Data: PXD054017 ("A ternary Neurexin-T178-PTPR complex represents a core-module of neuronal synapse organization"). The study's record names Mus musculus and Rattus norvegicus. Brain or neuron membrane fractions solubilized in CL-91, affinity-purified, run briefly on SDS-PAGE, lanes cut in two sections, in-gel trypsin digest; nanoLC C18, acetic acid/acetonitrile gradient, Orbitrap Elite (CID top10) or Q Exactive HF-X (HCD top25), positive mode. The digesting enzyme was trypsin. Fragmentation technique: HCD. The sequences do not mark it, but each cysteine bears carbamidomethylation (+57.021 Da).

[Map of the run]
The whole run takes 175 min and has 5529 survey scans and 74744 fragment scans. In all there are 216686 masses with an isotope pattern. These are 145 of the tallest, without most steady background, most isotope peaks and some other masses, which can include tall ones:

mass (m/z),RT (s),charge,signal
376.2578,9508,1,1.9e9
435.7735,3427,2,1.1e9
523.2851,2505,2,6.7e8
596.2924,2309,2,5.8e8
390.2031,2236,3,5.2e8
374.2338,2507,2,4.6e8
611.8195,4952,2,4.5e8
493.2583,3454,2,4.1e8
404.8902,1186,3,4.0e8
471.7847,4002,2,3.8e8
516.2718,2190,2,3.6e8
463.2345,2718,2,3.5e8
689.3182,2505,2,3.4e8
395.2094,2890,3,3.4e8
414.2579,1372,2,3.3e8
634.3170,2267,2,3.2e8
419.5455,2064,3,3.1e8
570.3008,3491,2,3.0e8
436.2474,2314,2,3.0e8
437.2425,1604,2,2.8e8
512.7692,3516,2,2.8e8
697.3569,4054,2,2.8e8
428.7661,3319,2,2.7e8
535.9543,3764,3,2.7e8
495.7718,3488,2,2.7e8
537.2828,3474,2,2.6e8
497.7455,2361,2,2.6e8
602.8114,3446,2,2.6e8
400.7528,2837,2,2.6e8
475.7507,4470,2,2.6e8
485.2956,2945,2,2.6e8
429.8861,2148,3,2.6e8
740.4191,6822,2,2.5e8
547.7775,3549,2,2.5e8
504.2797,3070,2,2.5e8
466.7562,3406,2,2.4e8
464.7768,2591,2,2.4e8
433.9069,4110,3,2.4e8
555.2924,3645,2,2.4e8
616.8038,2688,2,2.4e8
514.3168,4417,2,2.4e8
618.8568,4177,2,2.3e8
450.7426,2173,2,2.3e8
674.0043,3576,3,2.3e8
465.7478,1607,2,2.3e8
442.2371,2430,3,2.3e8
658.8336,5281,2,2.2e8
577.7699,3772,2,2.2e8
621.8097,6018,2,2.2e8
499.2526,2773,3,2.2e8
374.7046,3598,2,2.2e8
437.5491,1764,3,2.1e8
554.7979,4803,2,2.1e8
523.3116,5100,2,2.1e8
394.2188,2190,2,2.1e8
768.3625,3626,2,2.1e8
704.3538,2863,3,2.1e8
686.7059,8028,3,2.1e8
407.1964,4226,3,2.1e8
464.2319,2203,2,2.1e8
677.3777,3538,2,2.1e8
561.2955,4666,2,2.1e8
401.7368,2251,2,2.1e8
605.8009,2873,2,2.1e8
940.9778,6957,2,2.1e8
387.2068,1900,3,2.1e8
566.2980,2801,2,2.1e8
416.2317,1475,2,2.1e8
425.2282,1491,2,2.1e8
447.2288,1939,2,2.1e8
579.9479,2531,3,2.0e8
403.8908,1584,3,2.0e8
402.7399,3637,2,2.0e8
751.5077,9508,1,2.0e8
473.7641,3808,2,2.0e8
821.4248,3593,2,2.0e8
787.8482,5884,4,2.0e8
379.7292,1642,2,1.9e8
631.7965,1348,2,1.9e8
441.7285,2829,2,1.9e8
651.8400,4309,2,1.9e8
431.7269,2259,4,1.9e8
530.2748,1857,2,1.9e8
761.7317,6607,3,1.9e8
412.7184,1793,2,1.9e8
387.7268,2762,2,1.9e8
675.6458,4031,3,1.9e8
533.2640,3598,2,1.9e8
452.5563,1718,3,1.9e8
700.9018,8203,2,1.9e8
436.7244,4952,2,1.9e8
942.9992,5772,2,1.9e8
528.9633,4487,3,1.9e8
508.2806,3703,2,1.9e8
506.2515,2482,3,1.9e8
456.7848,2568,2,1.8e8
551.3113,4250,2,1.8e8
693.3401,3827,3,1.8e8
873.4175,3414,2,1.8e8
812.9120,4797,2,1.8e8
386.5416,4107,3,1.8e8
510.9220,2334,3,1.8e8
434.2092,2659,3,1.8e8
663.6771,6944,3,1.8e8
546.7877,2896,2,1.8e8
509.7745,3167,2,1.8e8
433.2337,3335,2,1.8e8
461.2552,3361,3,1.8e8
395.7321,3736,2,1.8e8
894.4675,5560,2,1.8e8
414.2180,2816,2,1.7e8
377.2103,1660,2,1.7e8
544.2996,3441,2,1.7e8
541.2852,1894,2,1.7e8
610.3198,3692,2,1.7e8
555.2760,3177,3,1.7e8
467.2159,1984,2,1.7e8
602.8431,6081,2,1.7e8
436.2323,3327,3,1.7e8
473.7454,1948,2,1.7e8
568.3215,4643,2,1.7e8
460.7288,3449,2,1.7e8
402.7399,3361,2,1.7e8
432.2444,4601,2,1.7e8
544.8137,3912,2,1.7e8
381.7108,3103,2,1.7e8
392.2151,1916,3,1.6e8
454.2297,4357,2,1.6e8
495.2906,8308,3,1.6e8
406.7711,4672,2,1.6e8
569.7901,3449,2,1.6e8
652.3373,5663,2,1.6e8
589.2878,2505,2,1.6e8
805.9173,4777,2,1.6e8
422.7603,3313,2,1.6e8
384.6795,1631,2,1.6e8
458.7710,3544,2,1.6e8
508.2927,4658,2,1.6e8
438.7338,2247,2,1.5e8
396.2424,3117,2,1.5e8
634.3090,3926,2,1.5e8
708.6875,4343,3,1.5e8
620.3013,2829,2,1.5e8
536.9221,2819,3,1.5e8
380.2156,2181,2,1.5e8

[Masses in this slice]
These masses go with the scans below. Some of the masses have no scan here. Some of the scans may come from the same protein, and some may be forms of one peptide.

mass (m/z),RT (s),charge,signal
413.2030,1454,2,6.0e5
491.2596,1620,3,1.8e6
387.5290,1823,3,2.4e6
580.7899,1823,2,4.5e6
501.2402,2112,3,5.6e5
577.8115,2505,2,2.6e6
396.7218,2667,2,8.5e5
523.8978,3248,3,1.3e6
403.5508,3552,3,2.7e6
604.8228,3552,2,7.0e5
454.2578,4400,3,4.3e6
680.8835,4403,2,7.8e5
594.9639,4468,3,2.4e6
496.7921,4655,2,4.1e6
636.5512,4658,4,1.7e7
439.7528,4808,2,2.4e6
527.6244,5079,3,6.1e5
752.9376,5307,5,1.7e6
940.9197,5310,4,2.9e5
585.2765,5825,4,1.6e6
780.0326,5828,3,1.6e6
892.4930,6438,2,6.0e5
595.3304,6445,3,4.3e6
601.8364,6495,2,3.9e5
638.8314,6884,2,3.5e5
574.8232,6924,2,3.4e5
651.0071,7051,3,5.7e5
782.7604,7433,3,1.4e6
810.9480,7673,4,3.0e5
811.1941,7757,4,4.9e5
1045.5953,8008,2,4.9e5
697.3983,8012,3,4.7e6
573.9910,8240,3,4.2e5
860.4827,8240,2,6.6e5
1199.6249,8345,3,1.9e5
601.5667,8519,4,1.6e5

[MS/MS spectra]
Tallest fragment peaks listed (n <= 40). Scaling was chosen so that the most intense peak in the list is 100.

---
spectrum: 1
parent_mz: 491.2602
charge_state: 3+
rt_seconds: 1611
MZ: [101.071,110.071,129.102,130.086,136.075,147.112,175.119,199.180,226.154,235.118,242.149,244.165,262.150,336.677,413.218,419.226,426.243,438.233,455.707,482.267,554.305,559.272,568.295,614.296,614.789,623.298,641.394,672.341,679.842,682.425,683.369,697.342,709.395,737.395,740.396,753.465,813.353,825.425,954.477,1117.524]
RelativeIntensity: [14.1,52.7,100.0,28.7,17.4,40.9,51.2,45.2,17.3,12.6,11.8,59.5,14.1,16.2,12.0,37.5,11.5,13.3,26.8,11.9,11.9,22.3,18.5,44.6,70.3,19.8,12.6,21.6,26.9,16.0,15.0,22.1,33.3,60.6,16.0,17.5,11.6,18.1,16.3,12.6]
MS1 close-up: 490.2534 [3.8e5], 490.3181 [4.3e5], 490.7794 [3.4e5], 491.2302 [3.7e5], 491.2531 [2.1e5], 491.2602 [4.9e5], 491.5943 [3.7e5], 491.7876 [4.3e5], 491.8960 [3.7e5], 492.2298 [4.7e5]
Ions assigned:
y1: 175.12
y4: 568.30
y5: 697.34
y6: 825.43
y6^2: 413.22
y7: 954.48
y8: 1117.52
y8^2: 559.27
y9^2: 623.30
y10^2: 679.84
y9-H2O^2: 614.30
y9-NH3^2: 614.79
a2: 199.18
internal LQ: 242.15
immonium Q: 101.07
immonium H: 110.07
immonium Y: 136.08
Top hit: ILQYEKEQQHR - 0.99

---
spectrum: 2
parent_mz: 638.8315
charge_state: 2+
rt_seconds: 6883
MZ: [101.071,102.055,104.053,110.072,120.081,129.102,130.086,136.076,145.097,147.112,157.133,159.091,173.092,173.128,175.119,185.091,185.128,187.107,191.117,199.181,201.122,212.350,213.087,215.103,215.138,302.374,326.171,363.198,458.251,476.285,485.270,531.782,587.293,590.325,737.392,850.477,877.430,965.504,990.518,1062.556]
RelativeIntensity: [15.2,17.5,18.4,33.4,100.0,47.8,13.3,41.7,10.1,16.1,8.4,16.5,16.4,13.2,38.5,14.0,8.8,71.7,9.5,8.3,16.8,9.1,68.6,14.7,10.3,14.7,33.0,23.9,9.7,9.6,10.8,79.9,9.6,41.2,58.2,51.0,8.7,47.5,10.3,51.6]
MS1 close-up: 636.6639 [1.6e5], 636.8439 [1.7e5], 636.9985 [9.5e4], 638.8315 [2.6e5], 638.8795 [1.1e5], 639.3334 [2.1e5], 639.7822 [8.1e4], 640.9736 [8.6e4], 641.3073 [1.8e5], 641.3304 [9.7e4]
Ions assigned:
y1: 175.12
y3: 363.20
y4: 476.29
y5: 590.33
y6: 737.39
y7: 850.48
y8: 965.50
y9: 1062.56
y9^2: 531.78
b2: 215.10
a2: 187.11
internal PD-CO: 185.09
internal PD: 213.09
internal IT: 215.14
internal PDL: 326.17
immonium F: 120.08
Top hit: DVPDLFNITSR - 0.99

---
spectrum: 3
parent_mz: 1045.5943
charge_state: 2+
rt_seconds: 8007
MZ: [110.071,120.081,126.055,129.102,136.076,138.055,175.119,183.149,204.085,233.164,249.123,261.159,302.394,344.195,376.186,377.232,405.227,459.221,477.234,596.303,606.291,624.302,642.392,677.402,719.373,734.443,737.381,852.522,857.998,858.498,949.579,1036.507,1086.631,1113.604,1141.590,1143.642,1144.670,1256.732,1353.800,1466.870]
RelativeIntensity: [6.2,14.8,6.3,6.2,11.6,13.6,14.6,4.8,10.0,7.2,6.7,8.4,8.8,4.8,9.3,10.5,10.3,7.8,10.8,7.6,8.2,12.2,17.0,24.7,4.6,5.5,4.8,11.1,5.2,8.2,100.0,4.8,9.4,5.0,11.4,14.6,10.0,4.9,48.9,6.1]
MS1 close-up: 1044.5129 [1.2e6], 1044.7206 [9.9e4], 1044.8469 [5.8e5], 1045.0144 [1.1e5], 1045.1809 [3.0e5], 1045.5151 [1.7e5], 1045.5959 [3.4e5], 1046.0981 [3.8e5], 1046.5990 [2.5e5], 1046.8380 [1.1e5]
Ions assigned:
y1: 175.12
y6: 642.39
y8: 852.52
y9: 949.58
y10: 1086.63
y11: 1143.64
y12: 1256.73
y13: 1353.80
y13^2: 677.40
y14: 1466.87
y16^2: 858.00
b2: 261.16
b3: 376.19
b4: 477.23
b5: 624.30
b6: 737.38
b10: 1141.59
b4-H2O: 459.22
b5-H2O: 606.29
b6-H2O: 719.37
a2: 233.16
a5: 596.30
a10: 1113.60
internal TF: 249.12
internal PLGH: 405.23
immonium H: 110.07
immonium F: 120.08
y16^2 isotope: 858.50
Top hit: FLDTFLPLGHPPLPGSLLR - 0.99

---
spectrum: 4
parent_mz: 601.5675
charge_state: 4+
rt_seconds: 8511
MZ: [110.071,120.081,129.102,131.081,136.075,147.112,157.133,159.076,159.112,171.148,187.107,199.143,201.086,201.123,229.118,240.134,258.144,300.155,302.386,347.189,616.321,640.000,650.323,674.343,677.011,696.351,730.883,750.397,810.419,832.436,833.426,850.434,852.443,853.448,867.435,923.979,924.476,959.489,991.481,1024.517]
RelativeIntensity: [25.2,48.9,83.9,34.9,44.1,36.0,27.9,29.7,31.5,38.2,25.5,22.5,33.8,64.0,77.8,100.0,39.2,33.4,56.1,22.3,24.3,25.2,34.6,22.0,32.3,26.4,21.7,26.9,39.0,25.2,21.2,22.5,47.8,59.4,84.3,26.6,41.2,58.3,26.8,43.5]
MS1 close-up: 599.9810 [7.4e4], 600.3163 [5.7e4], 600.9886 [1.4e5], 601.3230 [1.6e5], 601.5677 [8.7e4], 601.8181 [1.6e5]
Ions assigned:
y1: 147.11
y3: 347.19
y8: 991.48
y11^2: 674.34
y12^2: 730.88
y15^2: 867.44
y16^2: 923.98
y16^3: 616.32
y17^2: 959.49
y17^3: 640.00
b2: 159.08
b3: 258.14
y1-H2O: 129.10
b3-H2O: 240.13
a2: 131.08
internal VEA: 300.16
y16^2 isotope: 924.48
Top hit: ASVVEALDSALKDICDQIKAEK - 0.99

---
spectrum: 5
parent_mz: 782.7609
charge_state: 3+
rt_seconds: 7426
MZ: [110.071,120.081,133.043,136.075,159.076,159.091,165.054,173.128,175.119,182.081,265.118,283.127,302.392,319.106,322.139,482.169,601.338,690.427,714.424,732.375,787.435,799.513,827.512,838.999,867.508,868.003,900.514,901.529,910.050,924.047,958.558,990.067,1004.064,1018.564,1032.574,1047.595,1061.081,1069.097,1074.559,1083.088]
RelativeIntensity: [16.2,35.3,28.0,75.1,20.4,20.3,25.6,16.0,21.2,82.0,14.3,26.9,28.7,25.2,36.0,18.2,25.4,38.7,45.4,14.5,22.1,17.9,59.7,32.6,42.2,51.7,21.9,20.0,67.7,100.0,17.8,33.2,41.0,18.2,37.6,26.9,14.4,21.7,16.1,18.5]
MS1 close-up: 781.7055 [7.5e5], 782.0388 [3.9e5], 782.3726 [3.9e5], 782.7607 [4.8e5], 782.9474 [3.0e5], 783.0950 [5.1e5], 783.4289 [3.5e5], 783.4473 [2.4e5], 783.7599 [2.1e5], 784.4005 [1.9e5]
Ions assigned:
y1: 182.08
y2: 283.13
b5: 601.34
b6: 714.42
b7: 827.51
b12^2: 690.43
b15^2: 839.00
b16^2: 867.51
b17^2: 924.05
b18^2: 1004.06
b19^2: 1032.57
b20^2: 1083.09
y2-H2O: 265.12
y3-H2O: 322.14
y4-H2O: 482.17
b3-H2O^2: 175.12
a7: 799.51
internal GT: 159.08
internal CGT: 319.11
immonium F: 120.08
immonium C(cam): 133.04
immonium Y: 136.08
b16^2 isotope: 868.00
Top hit: RPLSFLLPTVVRPAEGLCGTY - 0.99

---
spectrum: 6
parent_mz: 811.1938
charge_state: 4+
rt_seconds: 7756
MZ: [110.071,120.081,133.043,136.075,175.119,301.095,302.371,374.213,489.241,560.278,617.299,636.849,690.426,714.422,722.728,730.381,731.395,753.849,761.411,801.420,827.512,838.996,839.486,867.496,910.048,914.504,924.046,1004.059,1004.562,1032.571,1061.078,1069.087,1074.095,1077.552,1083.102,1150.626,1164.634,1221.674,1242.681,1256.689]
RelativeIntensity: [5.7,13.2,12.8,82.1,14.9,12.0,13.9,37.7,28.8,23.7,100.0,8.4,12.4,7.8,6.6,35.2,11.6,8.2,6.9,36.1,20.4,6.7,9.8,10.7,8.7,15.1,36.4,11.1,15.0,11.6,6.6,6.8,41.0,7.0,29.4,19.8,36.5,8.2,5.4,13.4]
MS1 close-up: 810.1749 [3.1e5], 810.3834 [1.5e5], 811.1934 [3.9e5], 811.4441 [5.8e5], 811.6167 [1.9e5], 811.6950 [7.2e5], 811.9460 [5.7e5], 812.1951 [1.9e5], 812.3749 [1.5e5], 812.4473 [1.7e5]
Compared with scan 5, the neutral mass is about 895.49 Da heavier. Recurring here: that scan's b7, b12^2, b15^2, b16^2, b17^2, b18^2, b19^2 and b20^2.
Ions assigned:
y1: 175.12
y4: 374.21
y5: 489.24
y6: 560.28
y7: 617.30
y8: 730.38
y9: 801.42
y10: 914.50
b6: 714.42
b7: 827.51
b12^2: 690.43
b15^2: 839.00
b16^2: 867.50
b17^2: 924.05
b18^2: 1004.06
b19^2: 1032.57
b20^2: 1083.10
b21^2: 1164.63
b23^2: 1256.69
b20-H2O^2: 1074.10
immonium F: 120.08
immonium C(cam): 133.04
immonium Y: 136.08
y8 isotope: 731.40
b15^2 isotope: 839.49
b18^2 isotope: 1004.56
Top hit: RPLSFLLPTVVRPAEGLCGTYLALGAN(deam)GAAR - 0.98

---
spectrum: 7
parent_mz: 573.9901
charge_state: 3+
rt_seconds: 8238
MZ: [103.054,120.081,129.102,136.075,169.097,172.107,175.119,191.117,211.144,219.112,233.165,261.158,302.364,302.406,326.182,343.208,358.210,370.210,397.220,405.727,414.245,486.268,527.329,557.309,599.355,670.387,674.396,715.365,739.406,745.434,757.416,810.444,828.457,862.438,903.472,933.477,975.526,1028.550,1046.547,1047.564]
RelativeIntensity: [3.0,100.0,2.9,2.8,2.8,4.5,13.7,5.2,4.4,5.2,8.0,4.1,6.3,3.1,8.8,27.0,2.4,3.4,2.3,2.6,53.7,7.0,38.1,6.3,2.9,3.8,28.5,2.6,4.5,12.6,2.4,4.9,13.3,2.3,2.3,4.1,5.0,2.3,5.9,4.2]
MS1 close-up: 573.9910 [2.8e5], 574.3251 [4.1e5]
Ions assigned:
y1: 175.12
y3: 343.21
y3^2: 172.11
y4: 414.25
y5: 527.33
y6: 674.40
y7: 745.43
b2: 211.14
b5: 599.36
b6: 670.39
b7: 757.42
b8: 828.46
b9: 975.53
y3-NH3: 326.18
y4-NH3: 397.22
b7-H2O: 739.41
b8-H2O: 810.44
b10-H2O: 1028.55
internal AP: 169.10
internal AF-CO: 191.12
internal AF: 219.11
internal LF-CO: 233.17
internal LF: 261.16
internal PLF: 358.21
internal PLFQ: 486.27
internal PLFQA: 557.31
immonium F: 120.08
Top hit: LPLFQASAFAFLAPAR - 0.99

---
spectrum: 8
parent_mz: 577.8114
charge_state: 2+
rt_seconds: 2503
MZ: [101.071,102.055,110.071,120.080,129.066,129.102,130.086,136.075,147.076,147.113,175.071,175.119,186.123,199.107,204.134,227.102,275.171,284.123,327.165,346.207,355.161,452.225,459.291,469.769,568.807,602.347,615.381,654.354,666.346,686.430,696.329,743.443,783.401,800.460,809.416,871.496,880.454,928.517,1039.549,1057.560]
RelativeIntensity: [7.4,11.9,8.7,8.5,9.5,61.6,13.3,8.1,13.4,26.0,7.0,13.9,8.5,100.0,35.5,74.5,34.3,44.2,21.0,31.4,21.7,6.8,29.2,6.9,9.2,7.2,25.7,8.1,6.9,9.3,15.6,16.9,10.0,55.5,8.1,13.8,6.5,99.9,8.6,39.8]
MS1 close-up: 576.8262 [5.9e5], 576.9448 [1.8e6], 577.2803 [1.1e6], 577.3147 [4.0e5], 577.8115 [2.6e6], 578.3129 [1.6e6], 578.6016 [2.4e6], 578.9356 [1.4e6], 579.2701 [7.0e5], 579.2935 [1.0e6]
Ions assigned:
y1: 147.11
y2: 275.17
y6: 743.44
y7: 800.46
y9: 928.52
b2: 227.10
b4: 355.16
b9: 880.45
y1-H2O: 129.10
y1-NH3: 130.09
a1: 102.06
a2: 199.11
a4: 327.17
precursor-H2O^2: 568.81
internal AG: 129.07
immonium Q: 101.07
Top hit: EPAGGNLQLQK - 0.60 or PEAGGNLQLQK - 0.30 or EPGAGNLQLQK - 0.10

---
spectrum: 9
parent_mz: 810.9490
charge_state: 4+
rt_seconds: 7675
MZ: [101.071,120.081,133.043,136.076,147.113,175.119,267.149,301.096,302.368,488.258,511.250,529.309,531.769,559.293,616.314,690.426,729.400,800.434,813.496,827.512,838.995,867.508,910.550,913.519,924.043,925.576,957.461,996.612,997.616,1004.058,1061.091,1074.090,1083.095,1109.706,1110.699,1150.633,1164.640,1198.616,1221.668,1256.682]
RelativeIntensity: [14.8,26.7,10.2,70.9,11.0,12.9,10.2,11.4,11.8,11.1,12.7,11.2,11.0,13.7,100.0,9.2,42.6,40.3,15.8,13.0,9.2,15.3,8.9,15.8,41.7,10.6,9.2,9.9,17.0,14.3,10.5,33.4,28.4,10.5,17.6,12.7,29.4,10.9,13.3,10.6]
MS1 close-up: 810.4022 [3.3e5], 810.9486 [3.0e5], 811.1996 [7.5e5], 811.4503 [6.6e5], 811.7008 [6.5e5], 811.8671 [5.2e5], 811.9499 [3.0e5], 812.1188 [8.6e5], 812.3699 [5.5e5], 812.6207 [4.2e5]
Relative to scan 6, the neutral mass is about 0.98 Da lighter. The peaks in common include that scan's b15^2, b16^2, b17^2, b18^2, b20^2, b21^2, b23^2 and y1. Shifted by that mass: that scan's y5 to 488.26, y6 to 559.29, y7 to 616.31, y8 to 729.40, y9 to 800.43.
Ions assigned:
y1: 175.12
y5: 488.26
y6: 559.29
y7: 616.31
y8: 729.40
y9: 800.43
y10: 913.52
b7: 827.51
b12^2: 690.43
b15^2: 839.00
b16^2: 867.51
b17^2: 924.04
b18^2: 1004.06
b20^2: 1083.10
b21^2: 1164.64
b23^2: 1256.68
y24-H2O^2: 1198.62
b20-H2O^2: 1074.09
immonium F: 120.08
immonium C(cam): 133.04
immonium Y: 136.08
Top hit: RPLSFLLPTVVRPAEGLCGTYLALGANGAAR - 0.90

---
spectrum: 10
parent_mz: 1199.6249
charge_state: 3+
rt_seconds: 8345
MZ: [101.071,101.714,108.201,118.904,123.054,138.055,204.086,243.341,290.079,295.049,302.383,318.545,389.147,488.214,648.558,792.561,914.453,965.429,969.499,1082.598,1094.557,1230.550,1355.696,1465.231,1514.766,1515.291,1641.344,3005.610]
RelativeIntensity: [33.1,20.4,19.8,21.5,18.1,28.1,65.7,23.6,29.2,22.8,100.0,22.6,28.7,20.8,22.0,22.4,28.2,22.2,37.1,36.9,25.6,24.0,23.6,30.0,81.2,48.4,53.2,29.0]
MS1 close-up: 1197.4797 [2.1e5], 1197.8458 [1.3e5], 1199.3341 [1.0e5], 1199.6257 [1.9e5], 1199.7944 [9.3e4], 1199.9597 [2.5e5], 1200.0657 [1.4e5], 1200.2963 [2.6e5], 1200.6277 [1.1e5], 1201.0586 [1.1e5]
Ions assigned:
y10: 1082.60
y13: 1355.70
y20^2: 1094.56
b10: 969.50
immonium Q: 101.07
Top hit: STQPGVIASQVLDLRDDEFAVSSVLASDVIHATR - 0.60 or anything else - 0.40

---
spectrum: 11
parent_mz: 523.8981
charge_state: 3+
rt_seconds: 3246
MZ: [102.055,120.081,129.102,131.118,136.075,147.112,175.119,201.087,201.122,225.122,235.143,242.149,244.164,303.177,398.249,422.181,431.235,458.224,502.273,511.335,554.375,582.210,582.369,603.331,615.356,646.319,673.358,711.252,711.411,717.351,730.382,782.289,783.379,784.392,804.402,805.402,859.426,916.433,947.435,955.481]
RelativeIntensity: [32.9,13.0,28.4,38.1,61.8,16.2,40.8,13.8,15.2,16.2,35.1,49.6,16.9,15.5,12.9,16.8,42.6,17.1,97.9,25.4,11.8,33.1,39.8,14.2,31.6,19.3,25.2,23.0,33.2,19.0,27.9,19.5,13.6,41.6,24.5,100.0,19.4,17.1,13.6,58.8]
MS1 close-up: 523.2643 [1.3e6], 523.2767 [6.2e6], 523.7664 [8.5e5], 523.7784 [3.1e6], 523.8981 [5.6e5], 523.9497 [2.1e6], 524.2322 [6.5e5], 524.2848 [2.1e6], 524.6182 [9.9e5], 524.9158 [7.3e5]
Ions assigned:
y1: 175.12
y3: 422.18
y4: 582.21
y5: 711.25
y6: 782.29
b6: 646.32
b7: 717.35
b9: 859.43
immonium E: 102.06
immonium F: 120.08
Top hit: KDPFSAAAAECSCR - 0.99

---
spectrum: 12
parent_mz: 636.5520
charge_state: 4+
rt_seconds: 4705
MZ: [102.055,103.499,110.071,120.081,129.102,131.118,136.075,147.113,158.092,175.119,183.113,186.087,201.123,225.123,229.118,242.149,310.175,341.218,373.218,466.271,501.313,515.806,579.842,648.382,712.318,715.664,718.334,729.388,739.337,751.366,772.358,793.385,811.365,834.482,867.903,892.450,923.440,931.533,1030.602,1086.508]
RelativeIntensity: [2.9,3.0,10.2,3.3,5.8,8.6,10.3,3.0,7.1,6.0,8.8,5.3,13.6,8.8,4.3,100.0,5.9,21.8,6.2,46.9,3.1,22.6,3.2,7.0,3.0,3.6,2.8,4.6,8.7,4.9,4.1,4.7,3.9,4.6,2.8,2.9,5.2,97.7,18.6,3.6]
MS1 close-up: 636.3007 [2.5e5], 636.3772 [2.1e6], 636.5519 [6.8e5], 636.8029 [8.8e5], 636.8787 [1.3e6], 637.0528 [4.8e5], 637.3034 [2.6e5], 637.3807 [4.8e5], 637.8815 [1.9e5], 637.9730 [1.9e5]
Ions assigned: none made
Top hit: no confident match
A peptide near this m/z would explain some peaks: LQVPSVFKPTR (2+), giving y1 175.12, b2 242.15, b3 341.22, y3 373.22, y4 501.31, y5 648.38, y7 834.48, y8 931.53, y9 1030.60

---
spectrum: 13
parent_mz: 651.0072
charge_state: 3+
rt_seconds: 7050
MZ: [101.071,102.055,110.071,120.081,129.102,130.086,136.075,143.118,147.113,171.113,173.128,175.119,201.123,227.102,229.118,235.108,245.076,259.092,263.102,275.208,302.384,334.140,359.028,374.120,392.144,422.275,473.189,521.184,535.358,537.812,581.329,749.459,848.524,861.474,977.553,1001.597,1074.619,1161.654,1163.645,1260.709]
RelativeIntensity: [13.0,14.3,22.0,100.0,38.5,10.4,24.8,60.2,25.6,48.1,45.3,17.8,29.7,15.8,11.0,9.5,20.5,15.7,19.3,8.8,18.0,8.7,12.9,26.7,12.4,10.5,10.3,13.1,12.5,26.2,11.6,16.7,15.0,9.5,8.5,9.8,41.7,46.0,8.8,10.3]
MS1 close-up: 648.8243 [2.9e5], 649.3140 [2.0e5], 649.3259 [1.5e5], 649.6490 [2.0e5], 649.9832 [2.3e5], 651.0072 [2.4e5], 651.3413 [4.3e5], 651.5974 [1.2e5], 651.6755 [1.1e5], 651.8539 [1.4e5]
Ions assigned:
y1: 147.11
y2: 275.21
y3: 422.28
y4: 535.36
y6: 749.46
y7: 848.52
y9: 1074.62
y9^2: 537.81
y10: 1161.65
y10^2: 581.33
y11: 1260.71
b2: 171.11
y1-H2O: 129.10
y1-NH3: 130.09
a2: 143.12
internal EV-CO: 201.12
internal PE: 227.10
internal EV: 229.12
internal FD-CO: 235.11
internal DE: 245.08
internal EE: 259.09
internal FD: 263.10
internal AFD: 334.14
internal DEE: 374.12
internal FDE: 392.14
internal DEEV: 473.19
internal FDEE: 521.18
immonium E: 102.06
immonium F: 120.08
Top hit: VAFDEEVSPEVVDIFKK - 0.99

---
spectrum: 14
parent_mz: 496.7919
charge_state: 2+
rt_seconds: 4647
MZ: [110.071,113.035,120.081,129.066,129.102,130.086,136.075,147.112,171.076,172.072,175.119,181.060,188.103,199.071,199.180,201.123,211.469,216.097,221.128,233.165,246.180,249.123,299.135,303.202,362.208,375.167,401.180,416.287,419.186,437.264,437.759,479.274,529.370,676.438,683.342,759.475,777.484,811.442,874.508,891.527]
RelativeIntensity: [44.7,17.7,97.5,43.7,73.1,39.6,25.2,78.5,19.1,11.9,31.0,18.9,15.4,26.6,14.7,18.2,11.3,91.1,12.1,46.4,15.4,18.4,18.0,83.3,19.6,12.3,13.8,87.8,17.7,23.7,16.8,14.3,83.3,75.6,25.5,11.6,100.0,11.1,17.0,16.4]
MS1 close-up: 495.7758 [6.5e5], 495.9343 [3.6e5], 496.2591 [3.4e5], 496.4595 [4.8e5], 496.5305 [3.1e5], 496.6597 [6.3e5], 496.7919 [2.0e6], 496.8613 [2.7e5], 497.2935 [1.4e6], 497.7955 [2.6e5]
Ions assigned:
y1: 147.11
y2: 246.18
y3: 303.20
y4: 416.29
y5: 529.37
y6: 676.44
y7: 777.48
y8: 891.53
b2: 216.10
y1-H2O: 129.10
y1-NH3: 130.09
y7-H2O: 759.48
y8-NH3: 874.51
y8-H2O^2: 437.26
y8-NH3^2: 437.76
b2-NH3: 199.07
b3-H2O: 299.14
a2: 188.10
internal TF-CO: 221.13
internal TF: 249.12
internal TFI: 362.21
immonium F: 120.08
Top hit: TNTFIIGVK - 0.99

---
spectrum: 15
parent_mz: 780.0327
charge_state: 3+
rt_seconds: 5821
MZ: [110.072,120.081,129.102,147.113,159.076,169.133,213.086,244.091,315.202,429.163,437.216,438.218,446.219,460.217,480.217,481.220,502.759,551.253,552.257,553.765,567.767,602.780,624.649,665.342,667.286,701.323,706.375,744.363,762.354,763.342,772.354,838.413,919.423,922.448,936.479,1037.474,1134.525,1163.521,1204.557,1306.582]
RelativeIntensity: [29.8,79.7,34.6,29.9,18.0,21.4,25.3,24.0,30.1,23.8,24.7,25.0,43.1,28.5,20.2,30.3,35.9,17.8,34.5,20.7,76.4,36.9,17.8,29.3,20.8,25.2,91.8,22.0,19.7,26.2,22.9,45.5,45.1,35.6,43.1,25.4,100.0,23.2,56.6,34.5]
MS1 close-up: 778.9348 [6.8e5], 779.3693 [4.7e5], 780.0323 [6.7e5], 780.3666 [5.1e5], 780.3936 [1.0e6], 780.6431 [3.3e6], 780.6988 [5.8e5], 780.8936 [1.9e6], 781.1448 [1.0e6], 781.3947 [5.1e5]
Ions assigned:
y1: 147.11
y6: 706.38
y8: 922.45
y9: 1037.47
y10: 1134.53
y10^2: 567.77
y12: 1306.58
b6: 701.32
b7: 772.35
b8: 919.42
b8^2: 460.22
b11: 1204.56
b11^2: 602.78
y1-H2O: 129.10
a7: 744.36
internal DP: 213.09
internal DPDT: 429.16
immonium F: 120.08
Top hit: GRKDEDAFLGDPDTDPDSFLK - 0.90

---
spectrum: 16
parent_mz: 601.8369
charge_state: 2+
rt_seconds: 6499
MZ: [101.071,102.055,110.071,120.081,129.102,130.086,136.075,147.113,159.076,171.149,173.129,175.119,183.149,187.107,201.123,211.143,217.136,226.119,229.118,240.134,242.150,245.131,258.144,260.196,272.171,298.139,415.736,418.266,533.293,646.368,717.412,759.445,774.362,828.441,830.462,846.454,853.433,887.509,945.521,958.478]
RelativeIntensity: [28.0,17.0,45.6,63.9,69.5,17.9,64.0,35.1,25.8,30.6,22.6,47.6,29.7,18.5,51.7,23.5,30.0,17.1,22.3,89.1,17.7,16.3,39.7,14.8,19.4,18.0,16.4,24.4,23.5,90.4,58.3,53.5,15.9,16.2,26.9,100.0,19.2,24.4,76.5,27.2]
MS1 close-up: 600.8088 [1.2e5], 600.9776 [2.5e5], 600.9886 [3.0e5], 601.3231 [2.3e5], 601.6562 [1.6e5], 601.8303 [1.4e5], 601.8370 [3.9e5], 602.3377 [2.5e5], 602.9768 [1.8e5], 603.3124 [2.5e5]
Relative to scan 4, the neutral mass is about 1200.58 Da lighter. The peaks in common include that scan's b2, b3 and y1.
Ions assigned:
y1: 147.11
y2: 260.20
y4: 418.27
y5: 533.29
y6: 646.37
y7: 717.41
y8: 846.45
y9: 945.52
b2: 159.08
b3: 258.14
y1-H2O: 129.10
y1-NH3: 130.09
y8-H2O: 828.44
b3-H2O: 240.13
internal SV: 187.11
internal VE-CO: 201.12
internal VE: 229.12
immonium E: 102.06
Top hit: ASVVEALDSALK - 0.99

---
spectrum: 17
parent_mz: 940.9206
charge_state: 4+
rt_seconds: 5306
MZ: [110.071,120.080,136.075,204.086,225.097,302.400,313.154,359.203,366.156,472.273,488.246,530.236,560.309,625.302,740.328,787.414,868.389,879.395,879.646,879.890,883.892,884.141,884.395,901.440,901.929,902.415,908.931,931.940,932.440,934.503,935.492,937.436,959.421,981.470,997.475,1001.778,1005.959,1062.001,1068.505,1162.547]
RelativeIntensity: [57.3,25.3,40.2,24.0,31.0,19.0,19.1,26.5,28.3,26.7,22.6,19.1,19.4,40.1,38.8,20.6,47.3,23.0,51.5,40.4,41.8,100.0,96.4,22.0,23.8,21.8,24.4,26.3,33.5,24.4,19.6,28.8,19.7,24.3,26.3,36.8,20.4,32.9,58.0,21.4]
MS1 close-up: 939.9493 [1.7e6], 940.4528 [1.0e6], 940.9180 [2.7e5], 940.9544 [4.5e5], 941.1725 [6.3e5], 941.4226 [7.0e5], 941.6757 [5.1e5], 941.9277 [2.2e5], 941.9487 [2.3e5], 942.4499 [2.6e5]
Ions assigned:
y3: 359.20
y4: 488.25
y5: 625.30
y5^2: 313.15
y6: 740.33
y7: 868.39
y8: 981.47
y9: 1068.51
y16^2: 901.93
y17^2: 937.44
y18^2: 1005.96
y27^3: 1001.78
y32^4: 883.89
b3: 366.16
internal HS: 225.10
immonium H: 110.07
immonium F: 120.08
immonium Y: 136.08
y32^4 isotope: 884.14
y32^4 2nd isotope: 884.40
Top hit: MPHSASFPDVDTTSNYHAQDYGSALSLQDHESPR - 0.90

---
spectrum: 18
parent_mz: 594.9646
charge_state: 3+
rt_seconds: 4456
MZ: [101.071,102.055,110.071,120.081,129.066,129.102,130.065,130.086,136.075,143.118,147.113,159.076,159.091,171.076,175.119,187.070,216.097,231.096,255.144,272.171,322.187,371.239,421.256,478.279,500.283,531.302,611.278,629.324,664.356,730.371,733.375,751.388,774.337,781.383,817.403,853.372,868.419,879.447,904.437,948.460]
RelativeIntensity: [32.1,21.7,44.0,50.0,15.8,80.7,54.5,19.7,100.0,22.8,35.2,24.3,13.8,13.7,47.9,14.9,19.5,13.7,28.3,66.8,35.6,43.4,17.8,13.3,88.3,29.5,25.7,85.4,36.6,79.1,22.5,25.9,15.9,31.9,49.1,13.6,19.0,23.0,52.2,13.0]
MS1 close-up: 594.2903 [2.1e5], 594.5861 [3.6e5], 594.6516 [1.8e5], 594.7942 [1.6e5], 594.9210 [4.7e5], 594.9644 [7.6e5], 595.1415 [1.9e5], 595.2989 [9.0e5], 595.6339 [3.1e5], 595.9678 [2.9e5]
Ions assigned:
y1: 175.12
y2: 272.17
y3: 371.24
y4: 500.28
y5: 629.32
y6: 730.37
y7: 817.40
y8: 904.44
b4: 421.26
b5: 478.28
b6: 664.36
b7: 751.39
b8: 879.45
y2-NH3: 255.14
b7-H2O: 733.38
b9-H2O: 948.46
a2: 143.12
internal SQ: 216.10
internal TE: 231.10
immonium Q: 101.07
immonium E: 102.06
immonium H: 110.07
immonium W: 159.09
Top hit: GLLHGWSQSSTEEVPR - 0.99

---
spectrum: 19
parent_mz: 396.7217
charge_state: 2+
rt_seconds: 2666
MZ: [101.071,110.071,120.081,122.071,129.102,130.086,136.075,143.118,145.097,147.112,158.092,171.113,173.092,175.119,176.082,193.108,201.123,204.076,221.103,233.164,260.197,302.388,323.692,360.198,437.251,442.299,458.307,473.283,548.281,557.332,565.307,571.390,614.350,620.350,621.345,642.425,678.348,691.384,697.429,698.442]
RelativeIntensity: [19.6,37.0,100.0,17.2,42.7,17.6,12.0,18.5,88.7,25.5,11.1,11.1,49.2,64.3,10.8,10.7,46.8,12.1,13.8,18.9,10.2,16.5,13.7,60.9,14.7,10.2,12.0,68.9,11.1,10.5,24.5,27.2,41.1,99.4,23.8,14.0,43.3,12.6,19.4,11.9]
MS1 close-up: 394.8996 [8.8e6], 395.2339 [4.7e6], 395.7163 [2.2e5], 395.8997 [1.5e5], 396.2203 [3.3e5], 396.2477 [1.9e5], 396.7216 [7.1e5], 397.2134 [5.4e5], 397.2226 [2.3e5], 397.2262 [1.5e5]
Ions assigned:
y1: 175.12
y3: 360.20
y4: 473.28
y5: 620.35
y6: 691.38
b2: 173.09
y1-NH3: 158.09
a2: 145.10
internal LG-CO: 143.12
internal LG: 171.11
immonium Q: 101.07
immonium F: 120.08
y5 isotope: 621.35
Top hit: TAFLGQR - 0.99

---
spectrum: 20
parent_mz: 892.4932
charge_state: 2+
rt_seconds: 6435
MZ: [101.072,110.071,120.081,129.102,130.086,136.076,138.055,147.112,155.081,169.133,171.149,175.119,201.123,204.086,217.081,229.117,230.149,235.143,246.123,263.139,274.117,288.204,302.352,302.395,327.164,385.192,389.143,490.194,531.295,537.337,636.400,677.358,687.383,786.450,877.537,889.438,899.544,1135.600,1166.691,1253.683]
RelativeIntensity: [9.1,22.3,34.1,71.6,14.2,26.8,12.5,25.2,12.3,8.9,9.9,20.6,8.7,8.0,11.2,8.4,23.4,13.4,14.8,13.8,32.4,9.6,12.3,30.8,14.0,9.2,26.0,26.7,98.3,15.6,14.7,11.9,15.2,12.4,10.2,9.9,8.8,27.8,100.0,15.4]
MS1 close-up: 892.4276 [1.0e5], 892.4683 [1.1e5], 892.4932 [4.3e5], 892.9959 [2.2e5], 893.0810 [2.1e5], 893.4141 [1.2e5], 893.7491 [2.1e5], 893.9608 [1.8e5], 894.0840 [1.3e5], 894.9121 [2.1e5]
Ions assigned:
y1: 147.11
y5: 531.30
y7: 687.38
y8: 786.45
y12: 1166.69
b2: 274.12
b3: 389.14
b4: 490.19
b12: 1253.68
y1-H2O: 129.10
y1-NH3: 130.09
a2: 246.12
internal PG: 155.08
internal DT: 217.08
internal TK: 230.15
internal VPGM: 385.19
internal PGLLVG: 537.34
Top hit: SWDTKPGLLVGVPGMVK - 0.99

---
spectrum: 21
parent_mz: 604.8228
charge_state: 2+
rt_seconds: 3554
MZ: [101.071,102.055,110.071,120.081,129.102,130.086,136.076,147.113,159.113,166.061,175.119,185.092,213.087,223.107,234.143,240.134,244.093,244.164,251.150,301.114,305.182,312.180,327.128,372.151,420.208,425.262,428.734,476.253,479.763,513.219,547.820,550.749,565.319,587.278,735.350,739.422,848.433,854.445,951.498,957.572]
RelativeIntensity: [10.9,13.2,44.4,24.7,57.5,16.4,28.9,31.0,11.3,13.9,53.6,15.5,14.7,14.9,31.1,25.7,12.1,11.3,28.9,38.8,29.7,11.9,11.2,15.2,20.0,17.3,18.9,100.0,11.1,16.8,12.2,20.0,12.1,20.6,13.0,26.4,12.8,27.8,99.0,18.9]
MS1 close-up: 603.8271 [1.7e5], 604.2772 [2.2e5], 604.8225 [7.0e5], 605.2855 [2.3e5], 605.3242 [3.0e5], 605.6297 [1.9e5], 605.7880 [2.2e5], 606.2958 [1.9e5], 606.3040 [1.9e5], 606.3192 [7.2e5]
Ions assigned:
y1: 175.12
y2: 312.18
y3: 425.26
y6: 739.42
y7: 854.45
y8: 951.50
y8^2: 476.25
b3-H2O: 240.13
internal PD-CO: 185.09
internal PD: 213.09
internal LH: 251.15
internal PDN: 327.13
immonium H: 110.07
Top hit: GSLPDNSILHR - 0.99

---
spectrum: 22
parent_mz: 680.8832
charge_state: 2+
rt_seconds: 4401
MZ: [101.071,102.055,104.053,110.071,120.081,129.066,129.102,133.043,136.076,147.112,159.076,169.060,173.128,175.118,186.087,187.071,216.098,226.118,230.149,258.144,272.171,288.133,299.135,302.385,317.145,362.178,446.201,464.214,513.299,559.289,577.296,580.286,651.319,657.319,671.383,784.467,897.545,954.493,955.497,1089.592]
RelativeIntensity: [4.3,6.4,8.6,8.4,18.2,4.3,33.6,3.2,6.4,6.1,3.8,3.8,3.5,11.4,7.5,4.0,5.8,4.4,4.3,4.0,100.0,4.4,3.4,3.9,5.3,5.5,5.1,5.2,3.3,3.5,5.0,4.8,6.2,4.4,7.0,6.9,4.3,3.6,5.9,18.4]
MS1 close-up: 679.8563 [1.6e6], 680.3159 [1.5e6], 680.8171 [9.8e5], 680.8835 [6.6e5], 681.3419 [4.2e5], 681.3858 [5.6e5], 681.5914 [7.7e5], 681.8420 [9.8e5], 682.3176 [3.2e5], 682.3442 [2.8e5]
Against scan 14, this peptide measures about 368.18 Da heavier. The peaks in common include that scan's b2. Moved by the same mass: scan 14's y3 to 671.38 (y6 here), y4 to 784.47 (y7 here), y5 to 897.55 (y8 here).
Ions assigned:
y1: 175.12
y2: 272.17
y6: 671.38
y7: 784.47
y8: 897.55
b2: 216.10
b3: 317.15
b4: 464.21
b5: 577.30
b10: 1089.59
b3-H2O: 299.14
b4-H2O: 446.20
b5-H2O: 559.29
immonium F: 120.08
Top hit: TNTFIIGVKDPR - 0.99

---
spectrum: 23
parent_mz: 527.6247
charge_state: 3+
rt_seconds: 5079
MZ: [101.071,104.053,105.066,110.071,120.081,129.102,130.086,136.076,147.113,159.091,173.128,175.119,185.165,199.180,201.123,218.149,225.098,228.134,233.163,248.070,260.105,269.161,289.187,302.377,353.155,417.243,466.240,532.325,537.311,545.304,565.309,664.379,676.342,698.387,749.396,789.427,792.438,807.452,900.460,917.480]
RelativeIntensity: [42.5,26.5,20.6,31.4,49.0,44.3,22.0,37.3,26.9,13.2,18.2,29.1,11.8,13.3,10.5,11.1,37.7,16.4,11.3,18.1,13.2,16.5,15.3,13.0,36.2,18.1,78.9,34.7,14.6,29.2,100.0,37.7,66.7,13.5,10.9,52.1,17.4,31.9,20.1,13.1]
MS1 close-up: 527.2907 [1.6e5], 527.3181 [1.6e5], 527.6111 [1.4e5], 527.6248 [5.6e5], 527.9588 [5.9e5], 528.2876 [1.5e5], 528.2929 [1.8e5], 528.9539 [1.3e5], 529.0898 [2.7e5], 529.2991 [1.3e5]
Ions assigned:
y1: 147.11
y2: 218.15
y3: 289.19
y4: 417.24
y5: 545.30
y6: 676.34
y7: 789.43
y8: 917.48
b2: 225.10
b3: 353.16
b4: 466.24
b5: 565.31
b6: 664.38
b7: 792.44
y1-H2O: 129.10
y1-NH3: 130.09
y2-NH3: 201.12
y8-NH3: 900.46
a5: 537.31
internal VQ: 228.13
internal MQ: 260.11
immonium Q: 101.07
immonium M: 104.05
immonium H: 110.07
Top hit: SHQLVVQLMQQAAK - 0.99

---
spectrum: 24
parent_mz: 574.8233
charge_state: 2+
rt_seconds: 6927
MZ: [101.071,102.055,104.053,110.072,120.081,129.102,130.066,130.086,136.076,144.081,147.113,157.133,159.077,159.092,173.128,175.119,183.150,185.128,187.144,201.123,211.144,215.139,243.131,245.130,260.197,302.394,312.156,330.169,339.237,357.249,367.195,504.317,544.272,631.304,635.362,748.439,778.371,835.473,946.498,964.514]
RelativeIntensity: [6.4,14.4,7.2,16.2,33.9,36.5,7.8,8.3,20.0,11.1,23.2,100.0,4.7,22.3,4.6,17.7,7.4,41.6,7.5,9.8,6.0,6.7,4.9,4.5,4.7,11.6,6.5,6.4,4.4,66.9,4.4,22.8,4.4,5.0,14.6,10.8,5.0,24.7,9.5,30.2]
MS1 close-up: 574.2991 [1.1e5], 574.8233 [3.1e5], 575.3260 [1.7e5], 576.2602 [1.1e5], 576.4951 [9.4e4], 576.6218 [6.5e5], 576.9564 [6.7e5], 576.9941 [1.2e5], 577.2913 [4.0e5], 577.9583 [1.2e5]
Ions assigned:
y1: 147.11
y2: 260.20
y3: 357.25
y4: 504.32
y5: 635.36
y6: 748.44
y7: 835.47
y8: 964.51
b2: 185.13
y1-H2O: 129.10
y1-NH3: 130.09
y3-H2O: 339.24
y8-H2O: 946.50
a2: 157.13
internal SL-CO: 173.13
internal PL-CO: 183.15
internal SL: 201.12
internal PL: 211.14
internal LE-CO: 215.14
internal LE: 243.13
internal LM: 245.13
internal LES-H2O: 312.16
internal LES: 330.17
immonium E: 102.06
immonium M: 104.05
immonium F: 120.08
Top hit: ALESLMFPLK - 0.99

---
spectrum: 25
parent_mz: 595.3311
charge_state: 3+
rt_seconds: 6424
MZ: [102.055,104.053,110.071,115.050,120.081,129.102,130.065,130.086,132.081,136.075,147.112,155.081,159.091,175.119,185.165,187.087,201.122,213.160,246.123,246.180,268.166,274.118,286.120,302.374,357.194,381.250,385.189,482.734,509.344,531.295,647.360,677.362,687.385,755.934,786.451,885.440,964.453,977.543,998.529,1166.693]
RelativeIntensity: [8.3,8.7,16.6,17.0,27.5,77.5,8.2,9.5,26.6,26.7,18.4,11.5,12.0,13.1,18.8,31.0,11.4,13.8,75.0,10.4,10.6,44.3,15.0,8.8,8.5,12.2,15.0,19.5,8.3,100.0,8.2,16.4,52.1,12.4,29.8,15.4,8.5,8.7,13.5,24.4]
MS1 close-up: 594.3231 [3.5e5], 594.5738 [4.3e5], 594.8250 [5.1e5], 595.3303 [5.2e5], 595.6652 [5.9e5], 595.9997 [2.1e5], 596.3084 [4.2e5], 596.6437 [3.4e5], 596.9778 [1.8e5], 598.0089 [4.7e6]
Same neutral mass as scan 20, at another charge and at about the same time. Shared peaks include scan 20's b2, y1, y5, y7, y8 and y12.
Ions assigned:
y1: 147.11
y2: 246.18
y5: 531.30
y7: 687.39
y8: 786.45
y12: 1166.69
y15^2: 755.93
b2: 274.12
b8: 885.44
b9: 998.53
y1-H2O: 129.10
y1-NH3: 130.09
a2: 246.12
internal PG: 155.08
internal LV-CO: 185.17
internal LV: 213.16
internal PGL: 268.17
internal PGM: 286.12
internal PGLL: 381.25
internal VPGM: 385.19
immonium M: 104.05
immonium W: 159.09
Top hit: SWDTKPGLLVGVPGMVK - 0.99

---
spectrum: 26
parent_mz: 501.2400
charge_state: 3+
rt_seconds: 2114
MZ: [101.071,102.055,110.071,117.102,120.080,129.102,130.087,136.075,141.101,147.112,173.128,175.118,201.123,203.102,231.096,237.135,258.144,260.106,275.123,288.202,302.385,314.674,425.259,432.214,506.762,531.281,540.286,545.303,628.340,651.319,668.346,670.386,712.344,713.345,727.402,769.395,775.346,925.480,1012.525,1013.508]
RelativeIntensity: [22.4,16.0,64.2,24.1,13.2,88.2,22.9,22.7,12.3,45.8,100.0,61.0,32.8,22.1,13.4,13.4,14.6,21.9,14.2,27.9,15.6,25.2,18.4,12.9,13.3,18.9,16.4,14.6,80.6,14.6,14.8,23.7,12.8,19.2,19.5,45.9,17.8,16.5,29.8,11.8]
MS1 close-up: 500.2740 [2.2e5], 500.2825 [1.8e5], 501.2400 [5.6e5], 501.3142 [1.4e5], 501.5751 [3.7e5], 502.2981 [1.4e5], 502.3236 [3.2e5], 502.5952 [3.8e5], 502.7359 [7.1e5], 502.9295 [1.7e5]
Ions assigned:
y1: 175.12
y2: 288.20
y3: 425.26
y4: 540.29
y5: 668.35
y6: 769.40
y8: 925.48
y9: 1012.53
y9^2: 506.76
b2: 260.11
y5-NH3: 651.32
internal GVT: 258.14
immonium Q: 101.07
immonium E: 102.06
immonium H: 110.07
Top hit: VCTESGVTQDHIR - 0.99

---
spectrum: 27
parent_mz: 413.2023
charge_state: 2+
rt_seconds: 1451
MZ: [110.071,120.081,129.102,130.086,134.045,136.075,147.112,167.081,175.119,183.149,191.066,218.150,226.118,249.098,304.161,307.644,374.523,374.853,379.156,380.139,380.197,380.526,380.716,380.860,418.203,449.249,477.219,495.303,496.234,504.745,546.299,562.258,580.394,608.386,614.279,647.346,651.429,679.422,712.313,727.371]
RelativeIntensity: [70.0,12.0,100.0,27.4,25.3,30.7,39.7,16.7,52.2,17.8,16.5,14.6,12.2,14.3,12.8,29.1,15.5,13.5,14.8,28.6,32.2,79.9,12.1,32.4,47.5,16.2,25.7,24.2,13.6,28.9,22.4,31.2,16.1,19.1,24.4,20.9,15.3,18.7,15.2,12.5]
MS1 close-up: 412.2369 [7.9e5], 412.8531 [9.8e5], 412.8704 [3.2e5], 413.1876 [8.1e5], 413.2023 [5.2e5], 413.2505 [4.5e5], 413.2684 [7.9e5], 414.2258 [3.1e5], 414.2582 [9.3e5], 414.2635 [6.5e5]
Ions assigned: none made
Top hit: none found

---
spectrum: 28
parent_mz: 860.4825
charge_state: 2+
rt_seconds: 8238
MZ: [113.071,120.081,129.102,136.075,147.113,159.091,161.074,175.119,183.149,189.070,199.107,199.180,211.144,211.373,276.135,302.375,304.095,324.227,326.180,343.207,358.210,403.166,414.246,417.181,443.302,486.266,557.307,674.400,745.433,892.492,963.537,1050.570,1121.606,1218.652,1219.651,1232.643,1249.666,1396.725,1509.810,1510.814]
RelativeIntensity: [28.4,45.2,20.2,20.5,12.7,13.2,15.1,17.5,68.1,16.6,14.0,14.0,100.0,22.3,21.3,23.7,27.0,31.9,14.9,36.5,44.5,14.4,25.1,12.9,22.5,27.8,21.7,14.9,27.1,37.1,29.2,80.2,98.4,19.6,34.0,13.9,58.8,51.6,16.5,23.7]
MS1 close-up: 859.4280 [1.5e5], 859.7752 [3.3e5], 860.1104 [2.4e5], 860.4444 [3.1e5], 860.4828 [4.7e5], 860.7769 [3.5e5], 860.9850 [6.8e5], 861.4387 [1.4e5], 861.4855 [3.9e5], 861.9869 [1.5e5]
Same neutral mass as scan 7, at another charge and at about the same time. Shared peaks include scan 7's b2, y1, y3, y4, y6 and y7.
Ions assigned:
y1: 175.12
y3: 343.21
y4: 414.25
y6: 674.40
y7: 745.43
y8: 892.49
y9: 963.54
y10: 1050.57
y11: 1121.61
y12: 1249.67
y13: 1396.73
y14: 1509.81
b2: 211.14
b3: 324.23
y3-NH3: 326.18
y12-NH3: 1232.64
a2: 183.15
internal FQ: 276.14
internal PLF: 358.21
internal PLFQ: 486.27
internal PLFQA: 557.31
immonium F: 120.08
y14 isotope: 1510.81
Top hit: LPLFQASAFAFLAPAR - 0.99

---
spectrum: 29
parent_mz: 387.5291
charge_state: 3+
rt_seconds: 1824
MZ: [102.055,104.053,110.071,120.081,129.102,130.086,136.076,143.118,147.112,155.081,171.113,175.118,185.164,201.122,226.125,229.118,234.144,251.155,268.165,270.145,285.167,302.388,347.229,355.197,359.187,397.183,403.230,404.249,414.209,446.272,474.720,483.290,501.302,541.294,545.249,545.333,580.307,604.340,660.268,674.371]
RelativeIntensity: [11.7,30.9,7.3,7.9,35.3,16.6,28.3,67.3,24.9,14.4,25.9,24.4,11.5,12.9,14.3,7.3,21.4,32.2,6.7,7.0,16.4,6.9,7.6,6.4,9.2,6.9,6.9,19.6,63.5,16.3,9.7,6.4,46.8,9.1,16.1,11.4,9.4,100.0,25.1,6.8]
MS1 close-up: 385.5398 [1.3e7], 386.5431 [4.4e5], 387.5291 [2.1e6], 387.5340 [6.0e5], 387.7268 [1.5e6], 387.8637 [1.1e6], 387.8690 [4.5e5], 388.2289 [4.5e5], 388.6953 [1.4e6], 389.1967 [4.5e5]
Ions assigned:
y1: 147.11
y2: 234.14
y3: 347.23
y4: 404.25
y5: 501.30
y5^2: 251.16
b2: 285.17
b3: 414.21
b4: 545.25
y1-H2O: 129.10
y1-NH3: 130.09
y5-H2O: 483.29
b3-NH3: 397.18
internal GL-CO: 143.12
internal PG: 155.08
internal GL: 171.11
internal LS: 201.12
internal PGL: 268.17
internal PGLS: 355.20
immonium E: 102.06
immonium M: 104.05
Top hit: RQEMDPGLSK - 0.99

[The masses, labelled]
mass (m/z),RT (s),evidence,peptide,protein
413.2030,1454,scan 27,unassigned,-
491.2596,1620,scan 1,ILQYEKEQQHR,Sorbs2
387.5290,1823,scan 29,RQEMDPGLSK,Sorbs2
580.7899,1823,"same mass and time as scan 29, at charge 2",RQEMDPGLSK,Sorbs2
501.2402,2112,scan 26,VCTESGVTQDHIR,Sbf2
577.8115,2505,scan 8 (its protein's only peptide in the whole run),EPAGGNLQLQK (uncertain),"Acvr1, if the peptide is right (rests on one peptide)"
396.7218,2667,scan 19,TAFLGQR,Sbf2
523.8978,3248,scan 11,KDPFSAAAAECSCR,Ggt7
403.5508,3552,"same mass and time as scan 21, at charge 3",GSLPDNSILHR,Sorbs2
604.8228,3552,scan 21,GSLPDNSILHR,Sorbs2
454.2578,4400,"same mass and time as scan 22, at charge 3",TNTFIIGVKDPR,Ggt7
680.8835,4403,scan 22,TNTFIIGVKDPR,Ggt7
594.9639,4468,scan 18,GLLHGWSQSSTEEVPR,Sorbs2
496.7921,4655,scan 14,TNTFIIGVK,Ggt7
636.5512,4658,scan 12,unassigned,-
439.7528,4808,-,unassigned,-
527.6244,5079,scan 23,SHQLVVQLMQQAAK,Magi1
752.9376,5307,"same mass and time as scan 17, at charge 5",MPHSASFPDVDTTSNYHAQDYGSALSLQDHESPR,Sorbs2
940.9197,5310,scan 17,MPHSASFPDVDTTSNYHAQDYGSALSLQDHESPR,Sorbs2
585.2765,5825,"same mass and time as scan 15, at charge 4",GRKDEDAFLGDPDTDPDSFLK,Ggt7
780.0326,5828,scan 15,GRKDEDAFLGDPDTDPDSFLK,Ggt7
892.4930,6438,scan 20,SWDTKPGLLVGVPGMVK,Ggt7
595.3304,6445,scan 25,SWDTKPGLLVGVPGMVK,Ggt7
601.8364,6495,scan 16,ASVVEALDSALK,Sorbs2
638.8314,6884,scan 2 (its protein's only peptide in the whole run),DVPDLFNITSR,Il17ra (rests on one peptide)
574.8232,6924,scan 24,ALESLMFPLK,Sbf2
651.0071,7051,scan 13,VAFDEEVSPEVVDIFKK,Sbf2
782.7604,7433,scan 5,RPLSFLLPTVVRPAEGLCGTY,Ggt7
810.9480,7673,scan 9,RPLSFLLPTVVRPAEGLCGTYLALGANGAAR,Ggt7
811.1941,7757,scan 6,RPLSFLLPTVVRPAEGLCGTYLALGAN(deam)GAAR,Ggt7
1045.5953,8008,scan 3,FLDTFLPLGHPPLPGSLLR,Ggt7
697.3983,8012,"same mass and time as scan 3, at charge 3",FLDTFLPLGHPPLPGSLLR,Ggt7
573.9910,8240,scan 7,LPLFQASAFAFLAPAR,Slc23a2
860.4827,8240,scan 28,LPLFQASAFAFLAPAR,Slc23a2
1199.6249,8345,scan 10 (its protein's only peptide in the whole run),STQPGVIASQVLDLRDDEFAVSSVLASDVIHATR (uncertain),"Cdc42bpb, if the peptide is right (rests on one peptide)"
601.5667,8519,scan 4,ASVVEALDSALKDICDQIKAEK,Sorbs2

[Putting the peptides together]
- Scans 1, 4, 16, 17, 18, 21 and 29: 7 peptides of Sorbin and SH3 domain-containing protein 2 (Sorbs2, Q3UTJ2). These scans cover residues 557-583, 766-775, 804-825, 828-838 and 887-920 of its 1180 residues.
- Scans 3, 5, 6, 9, 11, 14, 15, 20, 22 and 25: 8 peptides of Glutathione hydrolase 7 (Ggt7, Q99JP7). These scans cover residues 43-63, 90-103, 221-237, 288-306, 538-568 and 641-652 of its 662 residues.
- Scans 13, 19, 24 and 26: 4 peptides of Myotubularin-related protein 13 (Sbf2, E9PXF8). These scans cover residues 240-249, 390-396, 824-836 and 980-996 of its 1872 residues.